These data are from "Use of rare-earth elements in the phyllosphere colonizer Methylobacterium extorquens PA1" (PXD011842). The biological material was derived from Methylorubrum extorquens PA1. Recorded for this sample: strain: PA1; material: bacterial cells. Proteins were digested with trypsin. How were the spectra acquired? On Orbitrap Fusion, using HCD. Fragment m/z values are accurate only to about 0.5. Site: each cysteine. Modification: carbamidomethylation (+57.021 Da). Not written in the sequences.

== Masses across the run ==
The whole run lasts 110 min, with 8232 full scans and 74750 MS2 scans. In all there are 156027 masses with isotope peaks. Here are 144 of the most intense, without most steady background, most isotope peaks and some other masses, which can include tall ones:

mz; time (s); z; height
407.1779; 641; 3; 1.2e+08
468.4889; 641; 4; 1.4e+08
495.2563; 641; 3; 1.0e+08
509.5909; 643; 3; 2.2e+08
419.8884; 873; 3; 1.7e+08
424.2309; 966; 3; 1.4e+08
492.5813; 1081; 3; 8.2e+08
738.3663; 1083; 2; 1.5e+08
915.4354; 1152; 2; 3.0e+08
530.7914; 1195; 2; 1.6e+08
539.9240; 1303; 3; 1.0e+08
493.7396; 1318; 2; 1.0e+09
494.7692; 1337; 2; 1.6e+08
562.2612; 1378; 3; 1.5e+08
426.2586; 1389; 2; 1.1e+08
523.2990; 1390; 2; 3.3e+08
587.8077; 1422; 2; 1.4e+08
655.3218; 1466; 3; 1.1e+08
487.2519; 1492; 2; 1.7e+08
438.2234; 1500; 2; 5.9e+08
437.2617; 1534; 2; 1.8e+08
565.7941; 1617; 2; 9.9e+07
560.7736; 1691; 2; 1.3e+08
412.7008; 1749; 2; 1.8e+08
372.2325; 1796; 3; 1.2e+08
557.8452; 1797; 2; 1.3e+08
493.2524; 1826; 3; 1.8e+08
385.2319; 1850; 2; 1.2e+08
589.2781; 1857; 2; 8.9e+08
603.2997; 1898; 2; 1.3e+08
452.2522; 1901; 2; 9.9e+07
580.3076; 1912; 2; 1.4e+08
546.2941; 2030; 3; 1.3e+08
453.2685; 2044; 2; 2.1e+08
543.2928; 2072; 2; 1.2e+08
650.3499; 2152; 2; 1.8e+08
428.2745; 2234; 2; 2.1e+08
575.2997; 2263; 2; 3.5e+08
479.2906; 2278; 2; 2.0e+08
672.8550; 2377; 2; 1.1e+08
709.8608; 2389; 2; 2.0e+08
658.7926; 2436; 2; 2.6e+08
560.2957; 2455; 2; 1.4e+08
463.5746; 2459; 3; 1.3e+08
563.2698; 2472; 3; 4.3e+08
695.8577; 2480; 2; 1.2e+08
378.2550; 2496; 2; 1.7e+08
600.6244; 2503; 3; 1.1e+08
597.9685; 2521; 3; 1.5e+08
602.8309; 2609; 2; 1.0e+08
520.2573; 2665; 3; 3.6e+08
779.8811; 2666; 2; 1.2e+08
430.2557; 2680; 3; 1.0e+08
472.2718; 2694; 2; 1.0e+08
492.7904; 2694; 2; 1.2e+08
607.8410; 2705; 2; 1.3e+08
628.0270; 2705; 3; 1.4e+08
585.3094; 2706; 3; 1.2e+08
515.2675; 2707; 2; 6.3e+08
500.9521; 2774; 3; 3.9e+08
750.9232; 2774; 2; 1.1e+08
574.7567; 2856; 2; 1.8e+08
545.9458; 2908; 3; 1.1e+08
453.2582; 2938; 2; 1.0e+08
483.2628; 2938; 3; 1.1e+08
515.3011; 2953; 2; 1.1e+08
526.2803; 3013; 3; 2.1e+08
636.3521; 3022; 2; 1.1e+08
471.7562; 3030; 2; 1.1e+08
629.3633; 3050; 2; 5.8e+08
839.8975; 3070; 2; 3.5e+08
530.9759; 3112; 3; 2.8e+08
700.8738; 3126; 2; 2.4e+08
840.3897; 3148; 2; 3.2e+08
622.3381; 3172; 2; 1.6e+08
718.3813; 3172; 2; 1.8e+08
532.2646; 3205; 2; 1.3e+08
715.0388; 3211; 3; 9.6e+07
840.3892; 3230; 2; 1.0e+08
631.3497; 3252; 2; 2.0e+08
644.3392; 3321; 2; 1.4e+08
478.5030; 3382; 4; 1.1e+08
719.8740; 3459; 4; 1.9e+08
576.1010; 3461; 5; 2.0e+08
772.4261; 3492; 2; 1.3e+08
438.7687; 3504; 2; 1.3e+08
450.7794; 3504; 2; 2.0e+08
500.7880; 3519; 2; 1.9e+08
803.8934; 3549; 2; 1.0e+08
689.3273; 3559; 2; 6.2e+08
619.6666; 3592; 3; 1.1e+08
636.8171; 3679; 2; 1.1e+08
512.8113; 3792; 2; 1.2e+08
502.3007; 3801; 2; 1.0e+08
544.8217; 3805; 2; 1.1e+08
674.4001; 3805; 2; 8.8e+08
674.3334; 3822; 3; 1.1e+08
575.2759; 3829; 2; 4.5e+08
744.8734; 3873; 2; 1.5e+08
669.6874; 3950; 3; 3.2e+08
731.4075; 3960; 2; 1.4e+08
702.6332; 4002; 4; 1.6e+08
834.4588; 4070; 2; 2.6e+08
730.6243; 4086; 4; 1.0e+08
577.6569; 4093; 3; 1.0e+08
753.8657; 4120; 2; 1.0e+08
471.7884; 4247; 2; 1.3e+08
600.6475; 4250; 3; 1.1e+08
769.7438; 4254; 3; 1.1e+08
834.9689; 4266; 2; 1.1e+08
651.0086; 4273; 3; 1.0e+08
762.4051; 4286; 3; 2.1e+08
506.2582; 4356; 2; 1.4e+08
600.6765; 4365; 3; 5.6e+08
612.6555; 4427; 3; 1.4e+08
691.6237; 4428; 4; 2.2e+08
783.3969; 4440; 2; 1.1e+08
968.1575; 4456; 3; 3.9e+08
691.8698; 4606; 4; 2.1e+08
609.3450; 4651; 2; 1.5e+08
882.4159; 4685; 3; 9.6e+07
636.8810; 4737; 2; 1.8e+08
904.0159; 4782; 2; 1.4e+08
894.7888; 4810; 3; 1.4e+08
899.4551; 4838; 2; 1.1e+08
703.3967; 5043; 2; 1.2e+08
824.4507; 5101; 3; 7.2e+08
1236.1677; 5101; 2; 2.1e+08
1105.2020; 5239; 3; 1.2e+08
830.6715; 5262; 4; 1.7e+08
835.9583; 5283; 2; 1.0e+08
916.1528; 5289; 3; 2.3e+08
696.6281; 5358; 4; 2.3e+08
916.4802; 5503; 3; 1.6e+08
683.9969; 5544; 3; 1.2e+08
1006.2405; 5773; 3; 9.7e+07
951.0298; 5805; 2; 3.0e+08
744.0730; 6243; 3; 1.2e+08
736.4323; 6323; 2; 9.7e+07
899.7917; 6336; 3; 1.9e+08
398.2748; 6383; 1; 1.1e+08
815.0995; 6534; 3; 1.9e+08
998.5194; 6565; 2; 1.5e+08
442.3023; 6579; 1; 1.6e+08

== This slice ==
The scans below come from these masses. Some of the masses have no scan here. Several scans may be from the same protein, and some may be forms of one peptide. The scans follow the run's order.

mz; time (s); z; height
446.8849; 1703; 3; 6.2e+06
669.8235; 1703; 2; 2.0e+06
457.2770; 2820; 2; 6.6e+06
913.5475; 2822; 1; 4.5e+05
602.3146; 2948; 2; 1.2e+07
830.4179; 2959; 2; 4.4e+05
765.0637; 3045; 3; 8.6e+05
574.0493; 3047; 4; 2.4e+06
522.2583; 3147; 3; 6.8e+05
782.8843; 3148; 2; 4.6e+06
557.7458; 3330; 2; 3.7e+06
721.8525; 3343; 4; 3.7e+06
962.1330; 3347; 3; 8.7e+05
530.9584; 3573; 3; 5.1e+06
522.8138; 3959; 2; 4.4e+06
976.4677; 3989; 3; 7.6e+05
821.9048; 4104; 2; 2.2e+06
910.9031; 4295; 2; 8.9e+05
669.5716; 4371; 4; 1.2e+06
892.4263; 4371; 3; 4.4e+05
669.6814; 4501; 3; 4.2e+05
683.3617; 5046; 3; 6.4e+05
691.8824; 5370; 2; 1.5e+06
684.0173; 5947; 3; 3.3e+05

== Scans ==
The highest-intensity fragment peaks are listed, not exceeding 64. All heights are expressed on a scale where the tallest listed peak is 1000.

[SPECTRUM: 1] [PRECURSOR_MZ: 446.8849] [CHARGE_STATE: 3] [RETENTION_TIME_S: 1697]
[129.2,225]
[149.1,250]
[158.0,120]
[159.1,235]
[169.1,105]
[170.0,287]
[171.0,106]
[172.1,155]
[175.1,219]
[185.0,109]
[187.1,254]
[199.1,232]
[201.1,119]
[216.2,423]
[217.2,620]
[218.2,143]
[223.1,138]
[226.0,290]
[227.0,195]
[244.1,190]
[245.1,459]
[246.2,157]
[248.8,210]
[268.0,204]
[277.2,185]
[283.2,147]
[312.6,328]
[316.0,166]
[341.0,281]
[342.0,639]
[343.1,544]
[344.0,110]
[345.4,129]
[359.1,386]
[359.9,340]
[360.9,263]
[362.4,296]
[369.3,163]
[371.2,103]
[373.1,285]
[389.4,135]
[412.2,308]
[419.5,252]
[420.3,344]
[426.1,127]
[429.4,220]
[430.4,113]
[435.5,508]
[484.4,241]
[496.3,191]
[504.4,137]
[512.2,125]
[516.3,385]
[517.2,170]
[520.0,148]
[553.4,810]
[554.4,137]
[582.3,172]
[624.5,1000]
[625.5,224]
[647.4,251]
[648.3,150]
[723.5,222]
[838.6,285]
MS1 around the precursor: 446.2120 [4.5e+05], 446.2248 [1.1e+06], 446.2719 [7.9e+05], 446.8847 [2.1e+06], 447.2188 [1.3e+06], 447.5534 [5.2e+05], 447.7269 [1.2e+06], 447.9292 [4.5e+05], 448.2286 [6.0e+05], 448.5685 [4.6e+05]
Possible sequences:
  NEGAEDVAGHLAR (high, 99%)
Protein: UspA domain-containing protein (TK0001_4715, A0A2N9AVN2, Methylorubrum extorquens)
Labelled peaks:
m/z 175.1: y1
m/z 216.2: a2
m/z 244.1: b2
m/z 283.2: b3-H2O
m/z 312.6: y6++
m/z 359.1: y3
m/z 362.4: y7++
m/z 484.4: y9++
m/z 496.3: y4
m/z 520.0: y10++
m/z 553.4: y5
m/z 554.4: y5 13C
m/z 624.5: y6
m/z 625.5: y6 13C
m/z 723.5: y7
m/z 838.6: y8

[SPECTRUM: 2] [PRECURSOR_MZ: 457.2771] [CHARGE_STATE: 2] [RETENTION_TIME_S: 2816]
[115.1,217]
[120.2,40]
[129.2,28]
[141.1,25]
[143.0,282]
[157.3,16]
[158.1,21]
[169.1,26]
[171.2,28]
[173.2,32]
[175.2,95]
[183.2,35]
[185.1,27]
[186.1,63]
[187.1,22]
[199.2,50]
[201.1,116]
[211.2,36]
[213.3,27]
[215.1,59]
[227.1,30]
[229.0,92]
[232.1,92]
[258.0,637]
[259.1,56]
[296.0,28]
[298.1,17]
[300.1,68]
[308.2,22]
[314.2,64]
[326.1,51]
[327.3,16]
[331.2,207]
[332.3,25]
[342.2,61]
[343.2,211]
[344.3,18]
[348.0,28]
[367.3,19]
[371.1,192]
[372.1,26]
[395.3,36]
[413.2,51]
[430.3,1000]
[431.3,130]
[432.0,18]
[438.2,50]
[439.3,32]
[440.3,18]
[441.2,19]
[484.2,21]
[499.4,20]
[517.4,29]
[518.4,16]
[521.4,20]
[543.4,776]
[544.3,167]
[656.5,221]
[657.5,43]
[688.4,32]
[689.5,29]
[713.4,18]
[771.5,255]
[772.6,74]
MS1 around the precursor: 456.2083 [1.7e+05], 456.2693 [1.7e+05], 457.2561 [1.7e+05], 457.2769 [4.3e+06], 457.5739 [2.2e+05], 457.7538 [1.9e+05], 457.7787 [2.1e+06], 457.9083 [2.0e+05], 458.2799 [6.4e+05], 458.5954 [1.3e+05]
Possible sequences:
  AADLLVVGR (high, 99%)
Protein: UspA domain-containing protein (TK0001_4715, A0A2N9AVN2, Methylorubrum extorquens)
Labelled peaks:
m/z 115.1: a2
m/z 143.0: b2
m/z 158.1: y1-NH3
m/z 175.2: y1
m/z 215.1: y2-NH3
m/z 232.1: y2
m/z 258.0: b3
m/z 314.2: y3-NH3
m/z 331.2: y3
m/z 371.1: b4
m/z 372.1: b4 13C
m/z 430.3: y4
m/z 431.3: y4 13C
m/z 484.2: b5
m/z 543.4: y5
m/z 544.3: y5 13C
m/z 656.5: y6
m/z 657.5: y6 13C
m/z 771.5: y7
m/z 772.6: y7 13C

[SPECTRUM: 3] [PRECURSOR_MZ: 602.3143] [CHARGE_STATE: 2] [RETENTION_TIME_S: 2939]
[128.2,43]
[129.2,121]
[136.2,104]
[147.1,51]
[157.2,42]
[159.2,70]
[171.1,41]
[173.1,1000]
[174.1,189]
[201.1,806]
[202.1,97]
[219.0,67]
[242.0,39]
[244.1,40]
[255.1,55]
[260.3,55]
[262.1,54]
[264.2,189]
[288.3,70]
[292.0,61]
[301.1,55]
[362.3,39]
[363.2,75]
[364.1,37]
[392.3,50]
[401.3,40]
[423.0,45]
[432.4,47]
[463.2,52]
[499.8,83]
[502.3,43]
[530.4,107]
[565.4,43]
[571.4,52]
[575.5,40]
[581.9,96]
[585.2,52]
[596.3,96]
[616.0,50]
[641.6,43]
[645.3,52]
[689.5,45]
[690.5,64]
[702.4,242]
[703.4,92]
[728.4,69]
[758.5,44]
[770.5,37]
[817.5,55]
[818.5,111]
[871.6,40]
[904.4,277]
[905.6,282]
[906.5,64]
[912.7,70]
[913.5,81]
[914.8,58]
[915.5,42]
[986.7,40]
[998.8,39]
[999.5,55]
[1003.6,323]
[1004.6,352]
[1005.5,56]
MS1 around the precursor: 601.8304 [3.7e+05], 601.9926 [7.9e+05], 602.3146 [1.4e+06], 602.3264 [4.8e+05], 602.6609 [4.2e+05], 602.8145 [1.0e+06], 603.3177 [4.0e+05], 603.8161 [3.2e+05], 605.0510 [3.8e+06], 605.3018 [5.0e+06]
Possible sequences:
  TVVSDGDELLR (high, 99%)
Protein: UspA domain-containing protein (TK0001_4715, A0A2N9AVN2, Methylorubrum extorquens)
Labelled peaks:
m/z 157.2: y1-H2O
m/z 173.1: a2
m/z 201.1: b2
m/z 288.3: y2
m/z 401.3: y3
m/z 530.4: y4
m/z 702.4: y6
m/z 703.4: y6 13C
m/z 817.5: y7
m/z 904.4: y8
m/z 1003.6: y9

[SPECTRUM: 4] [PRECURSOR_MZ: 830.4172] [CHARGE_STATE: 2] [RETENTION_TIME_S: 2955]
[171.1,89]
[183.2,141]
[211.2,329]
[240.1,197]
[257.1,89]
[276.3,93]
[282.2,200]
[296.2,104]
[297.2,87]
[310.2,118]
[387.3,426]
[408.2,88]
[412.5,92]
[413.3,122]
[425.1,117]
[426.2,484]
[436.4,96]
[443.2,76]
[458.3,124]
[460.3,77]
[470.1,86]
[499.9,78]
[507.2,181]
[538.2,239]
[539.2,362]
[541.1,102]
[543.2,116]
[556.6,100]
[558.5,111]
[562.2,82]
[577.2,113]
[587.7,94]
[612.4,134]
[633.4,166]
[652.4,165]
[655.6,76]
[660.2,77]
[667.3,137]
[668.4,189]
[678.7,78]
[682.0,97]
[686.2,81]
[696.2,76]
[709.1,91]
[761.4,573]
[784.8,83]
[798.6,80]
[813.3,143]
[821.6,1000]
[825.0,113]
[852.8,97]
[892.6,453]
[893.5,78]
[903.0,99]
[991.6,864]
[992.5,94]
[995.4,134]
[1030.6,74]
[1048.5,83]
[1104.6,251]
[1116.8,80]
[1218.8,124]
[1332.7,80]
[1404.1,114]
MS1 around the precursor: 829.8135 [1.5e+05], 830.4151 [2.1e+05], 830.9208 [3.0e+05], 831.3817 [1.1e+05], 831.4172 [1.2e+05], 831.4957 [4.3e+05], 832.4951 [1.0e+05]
Possible sequences:
  QQADLIVMGAYGHTR (high, 99%)
Protein: UspA domain-containing protein (TK0001_4715, A0A2N9AVN2, Methylorubrum extorquens)
Labelled peaks:
m/z 240.1: b2-NH3
m/z 257.1: b2
m/z 276.3: y2
m/z 310.2: b3-H2O
m/z 413.3: y3
m/z 426.2: b4-NH3
m/z 443.2: b4
m/z 539.2: b5-NH3
m/z 633.4: y5
m/z 652.4: b6-NH3
m/z 761.4: y7
m/z 821.6: prec-H2O++
m/z 892.6: y8
m/z 893.5: y8 13C
m/z 991.6: y9
m/z 992.5: y9 13C
m/z 1104.6: y10
m/z 1332.7: y12

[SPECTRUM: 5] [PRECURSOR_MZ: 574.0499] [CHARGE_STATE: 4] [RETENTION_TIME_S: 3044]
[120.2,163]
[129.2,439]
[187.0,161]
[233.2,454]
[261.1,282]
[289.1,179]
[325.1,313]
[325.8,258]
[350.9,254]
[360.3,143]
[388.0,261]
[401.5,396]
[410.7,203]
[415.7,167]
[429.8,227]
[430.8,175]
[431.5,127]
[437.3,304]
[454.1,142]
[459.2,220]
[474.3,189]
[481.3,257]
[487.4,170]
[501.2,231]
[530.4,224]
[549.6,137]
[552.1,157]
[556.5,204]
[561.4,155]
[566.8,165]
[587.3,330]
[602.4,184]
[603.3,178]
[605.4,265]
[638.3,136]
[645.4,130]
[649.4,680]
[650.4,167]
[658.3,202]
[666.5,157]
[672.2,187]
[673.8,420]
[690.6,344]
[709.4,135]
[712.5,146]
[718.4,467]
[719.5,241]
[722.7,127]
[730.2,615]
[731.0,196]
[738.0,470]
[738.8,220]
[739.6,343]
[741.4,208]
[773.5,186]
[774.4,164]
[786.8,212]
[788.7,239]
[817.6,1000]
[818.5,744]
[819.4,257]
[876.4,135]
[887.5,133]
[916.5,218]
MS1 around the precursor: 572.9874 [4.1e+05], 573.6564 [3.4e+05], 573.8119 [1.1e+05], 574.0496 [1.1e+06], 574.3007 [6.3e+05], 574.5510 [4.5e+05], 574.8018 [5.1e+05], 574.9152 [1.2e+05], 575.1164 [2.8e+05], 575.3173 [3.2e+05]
Possible sequences:
  RFEATLTGAAACKVPAPDYVR (high, 99%)
Protein: UspA domain-containing protein (TK0001_4715, A0A2N9AVN2, Methylorubrum extorquens)
Labelled peaks:
m/z 120.2: imm F
m/z 129.2: a1
m/z 437.3: y3
m/z 474.3: b9++
m/z 605.4: b5
m/z 649.4: y5
m/z 650.4: y5 13C
m/z 673.8: y12++
m/z 709.4: y13++
m/z 718.4: b6
m/z 719.5: b6 13C
m/z 738.0: y14++
m/z 788.7: y15++
m/z 817.6: y7
m/z 916.5: y8

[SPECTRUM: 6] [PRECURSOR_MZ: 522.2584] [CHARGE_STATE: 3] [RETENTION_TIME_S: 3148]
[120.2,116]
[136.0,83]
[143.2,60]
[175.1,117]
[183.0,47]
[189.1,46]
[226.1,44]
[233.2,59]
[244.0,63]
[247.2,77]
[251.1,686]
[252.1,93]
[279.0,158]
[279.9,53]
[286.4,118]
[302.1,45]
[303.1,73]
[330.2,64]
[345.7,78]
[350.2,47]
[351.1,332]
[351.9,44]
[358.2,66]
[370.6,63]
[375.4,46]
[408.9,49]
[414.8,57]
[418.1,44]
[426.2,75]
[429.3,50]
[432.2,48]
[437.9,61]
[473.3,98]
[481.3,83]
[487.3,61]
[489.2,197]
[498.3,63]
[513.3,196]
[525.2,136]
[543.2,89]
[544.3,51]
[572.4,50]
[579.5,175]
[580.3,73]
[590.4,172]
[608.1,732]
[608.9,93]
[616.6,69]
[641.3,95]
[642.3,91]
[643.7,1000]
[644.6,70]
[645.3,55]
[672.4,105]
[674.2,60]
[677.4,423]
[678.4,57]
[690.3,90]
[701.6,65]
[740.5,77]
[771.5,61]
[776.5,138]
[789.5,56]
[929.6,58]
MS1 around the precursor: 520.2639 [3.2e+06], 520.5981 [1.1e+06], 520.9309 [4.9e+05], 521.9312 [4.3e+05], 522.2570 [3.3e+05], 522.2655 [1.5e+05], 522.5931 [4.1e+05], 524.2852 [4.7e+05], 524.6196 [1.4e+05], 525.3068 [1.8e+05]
Possible sequences:
  EADQVFVVSTGEGAR (high, 99%)
Protein: UspA domain-containing protein (TK0001_4715, A0A2N9AVN2, Methylorubrum extorquens)
Labelled peaks:
m/z 120.2: imm F
m/z 175.1: y1
m/z 303.1: y3
m/z 426.2: b4-H2O
m/z 432.2: y4
m/z 489.2: y5
m/z 525.2: b5-H2O
m/z 543.2: b5
m/z 590.4: y6
m/z 672.4: b6-H2O
m/z 677.4: y7
m/z 678.4: y7 13C
m/z 690.3: b6
m/z 776.5: y8
m/z 789.5: b7

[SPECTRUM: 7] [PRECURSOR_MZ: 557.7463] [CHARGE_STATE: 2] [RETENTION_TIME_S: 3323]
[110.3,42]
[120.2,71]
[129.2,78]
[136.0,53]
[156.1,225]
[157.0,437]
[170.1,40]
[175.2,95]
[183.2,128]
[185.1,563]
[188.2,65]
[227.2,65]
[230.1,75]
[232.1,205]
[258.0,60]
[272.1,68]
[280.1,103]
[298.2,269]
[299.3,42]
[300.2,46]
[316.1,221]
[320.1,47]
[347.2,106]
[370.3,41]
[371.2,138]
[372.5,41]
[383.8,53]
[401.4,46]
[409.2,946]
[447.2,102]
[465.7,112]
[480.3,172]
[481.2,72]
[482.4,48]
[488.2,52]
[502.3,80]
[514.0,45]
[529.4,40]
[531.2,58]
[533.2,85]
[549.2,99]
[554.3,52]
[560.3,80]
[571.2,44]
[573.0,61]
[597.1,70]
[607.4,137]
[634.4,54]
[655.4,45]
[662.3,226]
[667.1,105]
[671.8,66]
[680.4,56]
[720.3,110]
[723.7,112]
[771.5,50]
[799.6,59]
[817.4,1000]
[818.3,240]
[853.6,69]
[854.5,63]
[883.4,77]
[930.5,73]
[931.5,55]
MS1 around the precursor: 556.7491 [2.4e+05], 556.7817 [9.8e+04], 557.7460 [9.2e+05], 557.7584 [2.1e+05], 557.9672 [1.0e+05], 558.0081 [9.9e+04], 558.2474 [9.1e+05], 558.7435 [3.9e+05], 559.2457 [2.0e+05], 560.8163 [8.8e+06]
Possible sequences:
  SPLPCLMCH (high, 99%)
Protein: UspA domain-containing protein (TK0001_4715, A0A2N9AVN2, Methylorubrum extorquens)
Labelled peaks:
m/z 156.1: y1
m/z 157.0: a2
m/z 185.1: b2
m/z 280.1: b3-H2O
m/z 298.2: b3
m/z 316.1: y2
m/z 409.2: y6++
m/z 447.2: y3
m/z 465.7: y7++
m/z 560.3: y4
m/z 720.3: y5
m/z 799.6: b7
m/z 817.4: y6
m/z 818.3: y6 13C
m/z 930.5: y7

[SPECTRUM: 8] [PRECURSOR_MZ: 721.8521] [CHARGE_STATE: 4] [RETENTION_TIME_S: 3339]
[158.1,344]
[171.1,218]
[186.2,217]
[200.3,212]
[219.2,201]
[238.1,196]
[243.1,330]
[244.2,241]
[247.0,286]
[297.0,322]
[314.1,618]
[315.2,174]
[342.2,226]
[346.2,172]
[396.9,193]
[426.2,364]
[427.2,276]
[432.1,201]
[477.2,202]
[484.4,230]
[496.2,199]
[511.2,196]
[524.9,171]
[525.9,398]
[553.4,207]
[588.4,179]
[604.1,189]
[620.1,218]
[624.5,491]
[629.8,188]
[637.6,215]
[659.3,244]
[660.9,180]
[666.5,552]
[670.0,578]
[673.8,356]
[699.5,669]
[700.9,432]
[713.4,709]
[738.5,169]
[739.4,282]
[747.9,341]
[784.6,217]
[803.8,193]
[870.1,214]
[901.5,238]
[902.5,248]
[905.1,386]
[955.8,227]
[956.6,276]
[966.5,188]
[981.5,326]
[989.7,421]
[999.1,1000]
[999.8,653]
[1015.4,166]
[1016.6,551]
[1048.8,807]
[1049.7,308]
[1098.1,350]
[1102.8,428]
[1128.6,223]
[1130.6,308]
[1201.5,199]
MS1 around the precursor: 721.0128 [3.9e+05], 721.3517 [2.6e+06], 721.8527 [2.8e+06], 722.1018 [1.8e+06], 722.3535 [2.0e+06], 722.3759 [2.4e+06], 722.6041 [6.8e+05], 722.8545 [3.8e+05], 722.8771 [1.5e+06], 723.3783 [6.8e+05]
Relative to scan 1, this peptide measures about 1545.75 Da heavier. Shared peaks include that scan's y4, y5, y6 and y9++.
Possible sequences:
  EADQVFVVSTGEGARNEGAEDVAGHLAR (fairly high, 90%)
Protein: UspA domain-containing protein (TK0001_4715, A0A2N9AVN2, Methylorubrum extorquens)
Labelled peaks:
m/z 342.2: y3-NH3
m/z 484.4: y9++
m/z 496.2: y4
m/z 553.4: y5
m/z 624.5: y6
m/z 637.6: y19+++
m/z 666.5: y20+++
m/z 670.0: y13++
m/z 699.5: y21+++
m/z 747.9: y14++
m/z 905.1: y18++
m/z 955.8: y19++
m/z 999.1: y20++
m/z 1048.8: y21++
m/z 1098.1: y22++

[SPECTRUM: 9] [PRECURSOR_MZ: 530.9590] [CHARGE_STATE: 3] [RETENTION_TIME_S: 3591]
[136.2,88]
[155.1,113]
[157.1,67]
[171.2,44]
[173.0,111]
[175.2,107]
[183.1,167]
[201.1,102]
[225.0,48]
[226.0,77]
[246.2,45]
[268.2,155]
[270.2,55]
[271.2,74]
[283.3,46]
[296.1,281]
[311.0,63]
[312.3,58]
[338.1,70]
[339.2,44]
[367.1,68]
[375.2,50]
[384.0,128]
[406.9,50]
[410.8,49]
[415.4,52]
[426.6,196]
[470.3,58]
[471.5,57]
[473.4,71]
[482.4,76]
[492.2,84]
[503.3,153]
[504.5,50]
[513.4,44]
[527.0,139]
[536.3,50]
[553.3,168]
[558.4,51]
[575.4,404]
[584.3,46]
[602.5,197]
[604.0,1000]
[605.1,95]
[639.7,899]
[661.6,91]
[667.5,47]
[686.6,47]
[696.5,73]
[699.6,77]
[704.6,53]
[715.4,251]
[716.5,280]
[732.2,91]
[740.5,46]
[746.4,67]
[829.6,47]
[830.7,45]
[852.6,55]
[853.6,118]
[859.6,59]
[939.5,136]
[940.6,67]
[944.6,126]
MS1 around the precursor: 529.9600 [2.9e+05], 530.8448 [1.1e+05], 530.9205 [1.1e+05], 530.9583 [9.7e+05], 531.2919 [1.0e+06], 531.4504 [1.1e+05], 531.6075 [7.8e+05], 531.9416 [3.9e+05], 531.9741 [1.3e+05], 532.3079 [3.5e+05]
Possible sequences:
  EALAGPISHLVEQAR (high, 99%)
Protein: UspA domain-containing protein (TK0001_4715, A0A2N9AVN2, Methylorubrum extorquens)
Labelled peaks:
m/z 157.1: y1-H2O
m/z 173.0: a2
m/z 175.2: y1
m/z 183.1: b2-H2O
m/z 201.1: b2
m/z 246.2: y2
m/z 296.1: b3-H2O
m/z 384.0: y10+++
m/z 426.6: y7++ or y12+++
m/z 470.3: y8++
m/z 503.3: y4
m/z 504.5: y4 13C
m/z 527.0: y9++
m/z 575.4: y10++
m/z 584.3: y5-H2O
m/z 602.5: y5
m/z 604.0: y11++
m/z 639.7: y12++
m/z 715.4: y6
m/z 852.6: y7
m/z 939.5: y8
m/z 940.6: y8 13C

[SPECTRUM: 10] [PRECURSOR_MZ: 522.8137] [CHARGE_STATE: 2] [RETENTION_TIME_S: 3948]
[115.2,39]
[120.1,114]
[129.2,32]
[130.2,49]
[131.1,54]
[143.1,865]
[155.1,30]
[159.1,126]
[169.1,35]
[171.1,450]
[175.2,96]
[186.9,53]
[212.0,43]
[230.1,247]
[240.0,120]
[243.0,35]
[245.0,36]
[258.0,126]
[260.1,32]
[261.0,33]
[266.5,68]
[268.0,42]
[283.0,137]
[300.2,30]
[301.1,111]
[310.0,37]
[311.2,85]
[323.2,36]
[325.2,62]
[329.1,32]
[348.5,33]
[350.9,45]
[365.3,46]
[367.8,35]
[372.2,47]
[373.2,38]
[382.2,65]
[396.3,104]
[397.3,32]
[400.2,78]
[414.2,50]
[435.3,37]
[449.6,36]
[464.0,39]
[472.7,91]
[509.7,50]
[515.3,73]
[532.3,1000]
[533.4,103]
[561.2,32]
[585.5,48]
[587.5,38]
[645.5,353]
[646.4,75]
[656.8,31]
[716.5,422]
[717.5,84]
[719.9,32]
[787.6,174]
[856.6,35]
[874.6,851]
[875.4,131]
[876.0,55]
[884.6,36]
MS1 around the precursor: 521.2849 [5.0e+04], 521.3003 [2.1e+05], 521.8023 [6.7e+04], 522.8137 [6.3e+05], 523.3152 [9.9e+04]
Possible sequences:
  AVSAALPFIR (high, 99%)
Protein: UspA domain-containing protein (TK0001_4715, A0A2N9AVN2, Methylorubrum extorquens)
Labelled peaks:
m/z 120.1: imm F
m/z 143.1: a2
m/z 171.1: b2
m/z 175.2: y1
m/z 230.1: a3
m/z 240.0: b3-H2O
m/z 301.1: a4
m/z 311.2: b4-H2O
m/z 329.1: b4
m/z 372.2: a5
m/z 382.2: b5-H2O
m/z 400.2: b5
m/z 435.3: y3
m/z 532.3: y4
m/z 533.4: y4 13C
m/z 645.5: y5
m/z 646.4: y5 13C
m/z 716.5: y6
m/z 717.5: y6 13C
m/z 787.6: y7
m/z 856.6: y8-H2O
m/z 874.6: y8

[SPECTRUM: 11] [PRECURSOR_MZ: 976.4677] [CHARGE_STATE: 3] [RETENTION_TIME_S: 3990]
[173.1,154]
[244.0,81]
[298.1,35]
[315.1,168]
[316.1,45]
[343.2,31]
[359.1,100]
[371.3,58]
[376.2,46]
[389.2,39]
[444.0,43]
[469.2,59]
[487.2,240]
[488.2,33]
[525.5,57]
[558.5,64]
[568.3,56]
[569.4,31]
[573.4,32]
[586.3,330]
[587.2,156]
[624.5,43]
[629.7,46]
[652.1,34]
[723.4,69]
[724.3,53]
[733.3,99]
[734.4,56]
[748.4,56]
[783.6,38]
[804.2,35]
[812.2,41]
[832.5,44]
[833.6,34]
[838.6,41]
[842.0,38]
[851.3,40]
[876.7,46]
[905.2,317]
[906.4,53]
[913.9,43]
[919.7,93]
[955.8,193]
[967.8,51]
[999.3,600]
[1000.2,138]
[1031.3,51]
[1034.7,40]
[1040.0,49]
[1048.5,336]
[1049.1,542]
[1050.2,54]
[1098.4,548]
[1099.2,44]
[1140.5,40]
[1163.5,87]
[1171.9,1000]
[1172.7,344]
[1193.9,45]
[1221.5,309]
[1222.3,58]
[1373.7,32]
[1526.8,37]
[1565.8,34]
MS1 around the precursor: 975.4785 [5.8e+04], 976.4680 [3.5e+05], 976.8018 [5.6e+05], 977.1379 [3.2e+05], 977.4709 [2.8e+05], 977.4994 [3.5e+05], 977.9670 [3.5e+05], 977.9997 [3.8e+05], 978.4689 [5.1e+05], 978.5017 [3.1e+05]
Against scan 8, this peptide measures about 43.00 Da heavier. Shared peaks include scan 8's y18++, y19++, y20++, y21++ and y22++.
Possible sequences:
  [Carbamyl]-EADQVFVVSTGEGARNEGAEDVAGHLAR (medium, 70%)
  anything else (very low, 30%)
Protein: UspA domain-containing protein (TK0001_4715, A0A2N9AVN2, Methylorubrum extorquens), if the peptide is right
Labelled peaks:
m/z 173.1: b1
m/z 244.0: b2
m/z 359.1: b3
m/z 469.2: b4-H2O
m/z 487.2: b4
m/z 488.2: b4 13C
m/z 568.3: b5-H2O
m/z 586.3: b5
m/z 587.2: b5 13C
m/z 723.4: y7
m/z 733.3: b6
m/z 734.4: b6 13C
m/z 783.6: y15++
m/z 812.2: y16++
m/z 832.5: b7
m/z 905.2: y18++
m/z 955.8: y19++
m/z 999.3: y20++
m/z 1048.5: y21++
m/z 1098.4: y22++
m/z 1163.5: y23-NH3++
m/z 1171.9: y23++
m/z 1221.5: y24++
m/z 1565.8: y15

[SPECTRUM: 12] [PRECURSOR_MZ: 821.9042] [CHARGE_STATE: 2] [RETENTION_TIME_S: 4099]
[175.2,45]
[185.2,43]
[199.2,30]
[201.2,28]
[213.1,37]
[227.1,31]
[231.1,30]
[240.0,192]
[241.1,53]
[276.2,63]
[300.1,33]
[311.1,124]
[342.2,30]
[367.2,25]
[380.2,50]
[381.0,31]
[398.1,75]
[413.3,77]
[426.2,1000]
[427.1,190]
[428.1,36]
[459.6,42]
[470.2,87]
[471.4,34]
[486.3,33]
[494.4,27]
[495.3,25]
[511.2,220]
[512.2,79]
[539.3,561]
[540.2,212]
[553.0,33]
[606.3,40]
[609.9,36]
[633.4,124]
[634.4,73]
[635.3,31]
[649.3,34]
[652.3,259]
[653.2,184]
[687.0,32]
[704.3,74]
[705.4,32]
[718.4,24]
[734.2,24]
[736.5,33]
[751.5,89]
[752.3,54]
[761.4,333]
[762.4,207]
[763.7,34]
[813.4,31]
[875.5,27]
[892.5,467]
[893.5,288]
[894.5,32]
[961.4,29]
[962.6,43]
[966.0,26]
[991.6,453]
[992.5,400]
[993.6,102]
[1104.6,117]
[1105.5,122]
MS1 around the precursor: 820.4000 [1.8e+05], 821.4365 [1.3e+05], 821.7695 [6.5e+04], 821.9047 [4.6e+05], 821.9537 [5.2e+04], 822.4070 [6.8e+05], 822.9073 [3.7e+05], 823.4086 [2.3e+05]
Compared with scan 4, the neutral mass is about 17.03 Da lighter. The peaks in common include scan 4's y2, y3, y5, y7, y8, y9 and y10. Shifted by that mass: scan 4's b2 to 240.0, b4 to 426.2.
Possible sequences:
  [Gln->pyro-Glu]-QQADLIVMGAYGHTR (high, 99%)
Protein: UspA domain-containing protein (TK0001_4715, A0A2N9AVN2, Methylorubrum extorquens)
Labelled peaks:
m/z 175.2: y1
m/z 240.0: b2
m/z 276.2: y2
m/z 311.1: b3
m/z 398.1: a4
m/z 413.3: y3
m/z 426.2: b4
m/z 427.1: b4 13C
m/z 470.2: y4
m/z 471.4: y4 13C
m/z 511.2: a5
m/z 539.3: b5
m/z 540.2: b5 13C
m/z 553.0: y10++
m/z 633.4: y5
m/z 652.3: b6
m/z 704.3: y6
m/z 705.4: y6 13C
m/z 751.5: b7
m/z 752.3: b7 13C
m/z 761.4: y7
m/z 762.4: y7 13C
m/z 875.5: y8-NH3
m/z 892.5: y8
m/z 893.5: y8 13C
m/z 991.6: y9
m/z 1104.6: y10

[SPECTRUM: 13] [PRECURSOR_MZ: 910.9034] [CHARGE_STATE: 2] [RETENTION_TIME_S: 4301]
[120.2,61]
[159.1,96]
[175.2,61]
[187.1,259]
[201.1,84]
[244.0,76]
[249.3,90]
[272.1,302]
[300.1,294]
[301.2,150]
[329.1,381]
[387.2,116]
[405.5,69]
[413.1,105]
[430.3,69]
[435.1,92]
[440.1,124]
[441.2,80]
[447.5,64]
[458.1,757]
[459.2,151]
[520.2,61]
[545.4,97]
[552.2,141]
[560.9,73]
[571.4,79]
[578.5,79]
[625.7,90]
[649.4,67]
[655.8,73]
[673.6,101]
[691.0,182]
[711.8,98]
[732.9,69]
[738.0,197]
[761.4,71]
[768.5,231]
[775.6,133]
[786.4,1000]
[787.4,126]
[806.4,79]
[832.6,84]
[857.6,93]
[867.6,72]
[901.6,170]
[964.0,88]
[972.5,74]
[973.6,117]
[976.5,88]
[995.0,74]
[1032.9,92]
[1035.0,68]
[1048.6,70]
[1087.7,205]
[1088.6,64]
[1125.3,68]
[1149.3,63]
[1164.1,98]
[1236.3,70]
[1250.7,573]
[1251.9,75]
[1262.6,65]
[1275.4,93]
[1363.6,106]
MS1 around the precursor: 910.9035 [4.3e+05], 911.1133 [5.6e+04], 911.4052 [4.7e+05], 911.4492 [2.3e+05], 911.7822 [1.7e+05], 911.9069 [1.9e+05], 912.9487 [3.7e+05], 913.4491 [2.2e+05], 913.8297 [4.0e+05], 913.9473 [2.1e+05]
Possible sequences:
  [Carbamyl]-DIGEIYDADPHFEEK (fairly high, 85%)
  anything else (very low, 15%)
Protein: UspA domain-containing protein (TK0001_4715, A0A2N9AVN2, Methylorubrum extorquens)
Labelled peaks:
m/z 120.2: imm F
m/z 159.1: b1
m/z 244.0: a2
m/z 272.1: b2
m/z 329.1: b3
m/z 387.2: y3-H2O
m/z 430.3: a4
m/z 440.1: b4-H2O
m/z 458.1: b4
m/z 459.2: b4 13C
m/z 552.2: y4
m/z 571.4: b5
m/z 625.7: y10++
m/z 738.0: y12-H2O++
m/z 775.6: y13++
m/z 786.4: y6
m/z 787.4: y6 13C
m/z 972.5: y8
m/z 1250.7: y10
m/z 1363.6: y11

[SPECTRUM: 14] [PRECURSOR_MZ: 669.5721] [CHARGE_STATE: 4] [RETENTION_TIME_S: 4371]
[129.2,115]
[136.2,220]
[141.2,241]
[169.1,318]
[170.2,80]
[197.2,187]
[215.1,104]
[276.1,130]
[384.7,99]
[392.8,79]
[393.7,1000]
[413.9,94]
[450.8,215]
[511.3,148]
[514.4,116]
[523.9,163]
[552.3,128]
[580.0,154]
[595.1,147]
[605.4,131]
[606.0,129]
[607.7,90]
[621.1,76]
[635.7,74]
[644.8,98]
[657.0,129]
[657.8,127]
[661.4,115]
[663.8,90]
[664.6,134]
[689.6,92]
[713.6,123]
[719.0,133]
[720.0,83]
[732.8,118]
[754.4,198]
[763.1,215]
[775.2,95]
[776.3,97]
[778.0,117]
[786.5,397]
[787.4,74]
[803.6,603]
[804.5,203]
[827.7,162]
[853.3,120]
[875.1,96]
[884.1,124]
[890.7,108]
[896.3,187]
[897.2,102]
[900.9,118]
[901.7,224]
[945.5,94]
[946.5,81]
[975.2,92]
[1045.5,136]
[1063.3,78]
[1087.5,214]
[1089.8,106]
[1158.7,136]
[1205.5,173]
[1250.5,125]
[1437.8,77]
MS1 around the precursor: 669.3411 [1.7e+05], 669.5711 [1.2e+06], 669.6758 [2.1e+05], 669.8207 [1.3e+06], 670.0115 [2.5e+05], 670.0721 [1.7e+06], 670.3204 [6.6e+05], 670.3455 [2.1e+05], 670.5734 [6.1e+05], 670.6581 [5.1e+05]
Compared with scan 13, the neutral mass is about 854.47 Da heavier. Shared peaks include that scan's y4, y6 and y10.
Possible sequences:
  VPAPDYVRDIGEIYDADPHFEEK (high, 99%)
Protein: UspA domain-containing protein (TK0001_4715, A0A2N9AVN2, Methylorubrum extorquens)
Labelled peaks:
m/z 129.2: y1-H2O
m/z 136.2: imm Y
m/z 169.1: a2
m/z 197.2: b2
m/z 276.1: y2
m/z 393.7: y6++
m/z 552.3: y4
m/z 657.0: b12++
m/z 689.6: y5
m/z 713.6: b13++
m/z 786.5: y6
m/z 787.4: y6 13C
m/z 803.6: y20+++
m/z 901.7: y7
m/z 945.5: b17++
m/z 1087.5: y9
m/z 1250.5: y10

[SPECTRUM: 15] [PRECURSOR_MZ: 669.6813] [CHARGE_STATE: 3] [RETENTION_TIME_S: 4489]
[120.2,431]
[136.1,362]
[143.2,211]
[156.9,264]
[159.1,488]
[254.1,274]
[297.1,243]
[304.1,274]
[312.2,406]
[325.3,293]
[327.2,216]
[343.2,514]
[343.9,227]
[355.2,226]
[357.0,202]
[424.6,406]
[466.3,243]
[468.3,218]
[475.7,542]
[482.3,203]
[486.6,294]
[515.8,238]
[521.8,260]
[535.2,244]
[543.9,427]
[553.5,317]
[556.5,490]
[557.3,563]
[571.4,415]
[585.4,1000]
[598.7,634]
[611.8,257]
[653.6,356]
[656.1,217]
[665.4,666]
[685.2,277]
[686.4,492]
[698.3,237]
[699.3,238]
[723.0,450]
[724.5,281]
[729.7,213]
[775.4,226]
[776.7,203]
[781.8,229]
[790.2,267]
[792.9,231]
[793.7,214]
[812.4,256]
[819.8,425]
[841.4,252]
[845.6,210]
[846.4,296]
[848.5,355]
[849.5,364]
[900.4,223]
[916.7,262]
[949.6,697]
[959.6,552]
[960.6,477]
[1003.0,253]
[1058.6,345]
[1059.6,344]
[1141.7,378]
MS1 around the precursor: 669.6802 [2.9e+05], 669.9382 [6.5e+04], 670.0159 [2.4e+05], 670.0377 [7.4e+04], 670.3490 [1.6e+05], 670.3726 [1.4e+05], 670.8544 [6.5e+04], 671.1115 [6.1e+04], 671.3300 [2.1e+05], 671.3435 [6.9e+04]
Possible sequences:
  LREWLFGGVTYEMLHR (high, 99%)
Protein: UspA domain-containing protein (TK0001_4715, A0A2N9AVN2, Methylorubrum extorquens)
Labelled peaks:
m/z 120.2: imm F
m/z 136.1: imm Y
m/z 156.9: y2++
m/z 159.1: imm W
m/z 312.2: y2
m/z 515.8: y8-H2O++
m/z 553.5: y9++
m/z 556.5: y4
m/z 571.4: b10-H2O++
m/z 585.4: b4
m/z 611.8: b15+++
m/z 698.3: b5
m/z 845.6: b6
m/z 848.5: y6
m/z 949.6: y7
m/z 959.6: b8
m/z 1058.6: b9

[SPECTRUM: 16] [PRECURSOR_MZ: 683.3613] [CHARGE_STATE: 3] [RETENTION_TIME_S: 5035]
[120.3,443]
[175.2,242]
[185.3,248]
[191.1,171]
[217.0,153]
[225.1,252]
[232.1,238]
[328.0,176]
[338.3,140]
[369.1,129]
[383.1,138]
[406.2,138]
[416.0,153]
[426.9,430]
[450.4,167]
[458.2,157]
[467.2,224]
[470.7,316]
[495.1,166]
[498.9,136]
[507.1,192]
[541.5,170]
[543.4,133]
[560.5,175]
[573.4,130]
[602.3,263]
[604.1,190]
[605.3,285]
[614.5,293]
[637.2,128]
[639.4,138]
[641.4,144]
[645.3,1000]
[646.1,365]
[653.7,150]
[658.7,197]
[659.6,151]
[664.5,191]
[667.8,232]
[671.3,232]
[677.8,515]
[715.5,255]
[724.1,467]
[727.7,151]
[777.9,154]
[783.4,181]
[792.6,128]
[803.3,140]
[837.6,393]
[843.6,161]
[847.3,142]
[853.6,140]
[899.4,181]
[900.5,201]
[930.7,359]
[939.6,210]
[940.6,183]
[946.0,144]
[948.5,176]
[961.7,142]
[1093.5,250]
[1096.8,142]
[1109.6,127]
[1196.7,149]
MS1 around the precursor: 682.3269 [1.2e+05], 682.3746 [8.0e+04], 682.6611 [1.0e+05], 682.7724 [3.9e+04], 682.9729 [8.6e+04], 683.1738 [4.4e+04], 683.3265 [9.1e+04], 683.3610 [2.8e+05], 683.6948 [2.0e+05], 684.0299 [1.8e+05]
Relative to scan 9, this peptide measures about 457.21 Da heavier. Shared peaks include scan 9's y1, y5, y6, y8, y8++, y11++ and y12++.
Possible sequences:
  DWREALAGPISHLVEQAR (high, 99%)
Protein: UspA domain-containing protein (TK0001_4715, A0A2N9AVN2, Methylorubrum extorquens)
Labelled peaks:
m/z 175.2: y1
m/z 426.9: y12+++ or y7++
m/z 450.4: b8++
m/z 470.7: y8++
m/z 498.9: b9++
m/z 602.3: y5
m/z 604.1: y11++
m/z 639.4: y12++
m/z 645.3: y17+++
m/z 658.7: b12-H2O++
m/z 677.8: prec-H2O+++
m/z 715.5: y6
m/z 724.1: b13++
m/z 899.4: b8
m/z 939.6: y8
m/z 1109.6: b10
m/z 1196.7: b11

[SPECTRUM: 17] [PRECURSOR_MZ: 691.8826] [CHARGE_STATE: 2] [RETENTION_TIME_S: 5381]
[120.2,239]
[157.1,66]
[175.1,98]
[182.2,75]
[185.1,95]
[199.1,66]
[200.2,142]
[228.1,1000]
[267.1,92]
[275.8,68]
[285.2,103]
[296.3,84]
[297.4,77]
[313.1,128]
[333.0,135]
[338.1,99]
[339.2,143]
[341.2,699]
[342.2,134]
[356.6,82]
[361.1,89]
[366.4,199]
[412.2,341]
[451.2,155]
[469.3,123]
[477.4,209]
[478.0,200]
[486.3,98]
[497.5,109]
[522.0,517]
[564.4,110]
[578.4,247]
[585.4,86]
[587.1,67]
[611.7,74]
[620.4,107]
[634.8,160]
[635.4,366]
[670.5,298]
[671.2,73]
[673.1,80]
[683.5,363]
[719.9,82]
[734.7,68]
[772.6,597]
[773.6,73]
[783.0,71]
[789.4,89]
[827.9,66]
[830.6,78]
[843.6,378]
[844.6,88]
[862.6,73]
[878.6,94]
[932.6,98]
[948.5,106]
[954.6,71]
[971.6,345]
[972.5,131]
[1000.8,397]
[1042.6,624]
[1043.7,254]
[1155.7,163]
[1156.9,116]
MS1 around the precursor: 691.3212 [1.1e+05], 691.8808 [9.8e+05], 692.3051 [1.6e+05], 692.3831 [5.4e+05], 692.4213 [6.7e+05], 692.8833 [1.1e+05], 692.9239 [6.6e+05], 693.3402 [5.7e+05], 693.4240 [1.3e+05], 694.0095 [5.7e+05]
Possible sequences:
  [Carbamyl]-ALLAQAHALFER (medium, 80%)
  anything else (very low, 20%)
Protein: UspA domain-containing protein (TK0001_4715, A0A2N9AVN2, Methylorubrum extorquens), if the peptide is right
Labelled peaks:
m/z 120.2: imm F
m/z 157.1: y1-H2O
m/z 175.1: y1
m/z 200.2: a2
m/z 228.1: b2
m/z 313.1: a3
m/z 341.2: b3
m/z 412.2: b4
m/z 451.2: y3
m/z 486.3: y8++
m/z 522.0: y9++
m/z 564.4: y4
m/z 578.4: y10++
m/z 635.4: y5
m/z 772.6: y6
m/z 773.6: y6 13C
m/z 843.6: y7
m/z 844.6: y7 13C
m/z 932.6: b9
m/z 954.6: y8-NH3
m/z 971.6: y8
m/z 972.5: y8 13C
m/z 1042.6: y9
m/z 1043.7: y9 13C
m/z 1155.7: y10
m/z 1156.9: y10 13C

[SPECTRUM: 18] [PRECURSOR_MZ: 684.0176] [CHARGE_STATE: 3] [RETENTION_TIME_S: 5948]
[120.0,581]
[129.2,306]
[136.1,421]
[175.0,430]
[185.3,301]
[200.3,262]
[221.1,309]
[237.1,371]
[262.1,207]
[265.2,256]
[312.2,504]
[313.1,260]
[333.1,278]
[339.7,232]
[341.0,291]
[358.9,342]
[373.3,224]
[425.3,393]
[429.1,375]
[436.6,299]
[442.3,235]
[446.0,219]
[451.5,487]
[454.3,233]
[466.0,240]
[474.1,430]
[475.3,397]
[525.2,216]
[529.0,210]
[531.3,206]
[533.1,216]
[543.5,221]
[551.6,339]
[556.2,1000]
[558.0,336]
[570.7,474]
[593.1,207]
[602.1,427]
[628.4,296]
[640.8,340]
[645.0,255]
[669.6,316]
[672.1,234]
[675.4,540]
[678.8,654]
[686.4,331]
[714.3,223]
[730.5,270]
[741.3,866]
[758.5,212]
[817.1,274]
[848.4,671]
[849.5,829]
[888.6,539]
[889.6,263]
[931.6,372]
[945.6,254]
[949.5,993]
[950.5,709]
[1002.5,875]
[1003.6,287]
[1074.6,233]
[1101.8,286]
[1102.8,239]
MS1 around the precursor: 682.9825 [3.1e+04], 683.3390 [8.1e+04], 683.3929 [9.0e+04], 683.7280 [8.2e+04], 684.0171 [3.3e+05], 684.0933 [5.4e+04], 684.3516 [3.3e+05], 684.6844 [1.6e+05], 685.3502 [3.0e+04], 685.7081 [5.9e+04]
Relative to scan 15, the neutral mass is about 43.01 Da heavier. Shared peaks include scan 15's y2, y4, y6 and y7. Shifted by that mass: scan 15's b4 to 628.4, b5 to 741.3, b6 to 888.6, b8 to 1002.5.
Possible sequences:
  [Carbamyl]-LREWLFGGVTYEMLHR (low, 55%)
  anything else (low, 45%)
Protein: UspA domain-containing protein (TK0001_4715, A0A2N9AVN2, Methylorubrum extorquens), if the peptide is right
Labelled peaks:
m/z 120.0: imm F
m/z 129.2: a1
m/z 136.1: imm Y
m/z 175.0: y1
m/z 312.2: y2
m/z 425.3: y3
m/z 442.3: b3
m/z 525.2: y8++
m/z 551.6: b9++
m/z 556.2: y4
m/z 602.1: b10++
m/z 628.4: b4
m/z 741.3: b5
m/z 848.4: y6
m/z 888.6: b6
m/z 889.6: b6 13C
m/z 945.6: b7
m/z 949.5: y7
m/z 950.5: y7 13C
m/z 1002.5: b8
m/z 1003.6: b8 13C

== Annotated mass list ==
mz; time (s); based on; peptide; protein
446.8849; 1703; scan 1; NEGAEDVAGHLAR; UspA domain-containing protein (A0A2N9AVN2)
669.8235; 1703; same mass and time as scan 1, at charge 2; NEGAEDVAGHLAR; UspA domain-containing protein (A0A2N9AVN2)
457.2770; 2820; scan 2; AADLLVVGR; UspA domain-containing protein (A0A2N9AVN2)
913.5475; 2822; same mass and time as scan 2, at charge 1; AADLLVVGR; UspA domain-containing protein (A0A2N9AVN2)
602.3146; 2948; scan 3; TVVSDGDELLR; UspA domain-containing protein (A0A2N9AVN2)
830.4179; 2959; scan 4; QQADLIVMGAYGHTR; UspA domain-containing protein (A0A2N9AVN2)
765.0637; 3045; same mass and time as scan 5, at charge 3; RFEATLTGAAACKVPAPDYVR; UspA domain-containing protein (A0A2N9AVN2)
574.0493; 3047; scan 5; RFEATLTGAAACKVPAPDYVR; UspA domain-containing protein (A0A2N9AVN2)
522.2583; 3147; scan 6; EADQVFVVSTGEGAR; UspA domain-containing protein (A0A2N9AVN2)
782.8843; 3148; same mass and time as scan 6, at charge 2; EADQVFVVSTGEGAR; UspA domain-containing protein (A0A2N9AVN2)
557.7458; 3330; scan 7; SPLPCLMCH; UspA domain-containing protein (A0A2N9AVN2)
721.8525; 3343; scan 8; EADQVFVVSTGEGARNEGAEDVAGHLAR; UspA domain-containing protein (A0A2N9AVN2)
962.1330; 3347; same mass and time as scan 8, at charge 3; EADQVFVVSTGEGARNEGAEDVAGHLAR; UspA domain-containing protein (A0A2N9AVN2)
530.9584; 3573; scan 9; EALAGPISHLVEQAR; UspA domain-containing protein (A0A2N9AVN2)
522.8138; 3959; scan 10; AVSAALPFIR; UspA domain-containing protein (A0A2N9AVN2)
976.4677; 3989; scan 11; [Carbamyl]-EADQVFVVSTGEGARNEGAEDVAGHLAR (uncertain); UspA domain-containing protein (A0A2N9AVN2), if the peptide is right
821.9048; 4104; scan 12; [Gln->pyro-Glu]-QQADLIVMGAYGHTR; UspA domain-containing protein (A0A2N9AVN2)
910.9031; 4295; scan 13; [Carbamyl]-DIGEIYDADPHFEEK; UspA domain-containing protein (A0A2N9AVN2)
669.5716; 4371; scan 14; VPAPDYVRDIGEIYDADPHFEEK; UspA domain-containing protein (A0A2N9AVN2)
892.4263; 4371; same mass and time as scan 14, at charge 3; VPAPDYVRDIGEIYDADPHFEEK; UspA domain-containing protein (A0A2N9AVN2)
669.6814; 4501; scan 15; LREWLFGGVTYEMLHR; UspA domain-containing protein (A0A2N9AVN2)
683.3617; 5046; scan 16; DWREALAGPISHLVEQAR; UspA domain-containing protein (A0A2N9AVN2)
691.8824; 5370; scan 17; [Carbamyl]-ALLAQAHALFER (uncertain); UspA domain-containing protein (A0A2N9AVN2), if the peptide is right
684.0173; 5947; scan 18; [Carbamyl]-LREWLFGGVTYEMLHR (uncertain); UspA domain-containing protein (A0A2N9AVN2), if the peptide is right

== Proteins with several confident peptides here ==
- Scans 1, 2, 3, 4, 5, 6, 7, 8, 9, 10, 12, 13, 14, 15 and 16: 14 peptides of UspA domain-containing protein (TK0001_4715, A0A2N9AVN2, Methylorubrum extorquens). These scans cover residues 29-64, 87-113, 167-204, 216-226 and 231-270 of its 270 residues. Scans 11, 17 and 18 may belong here too.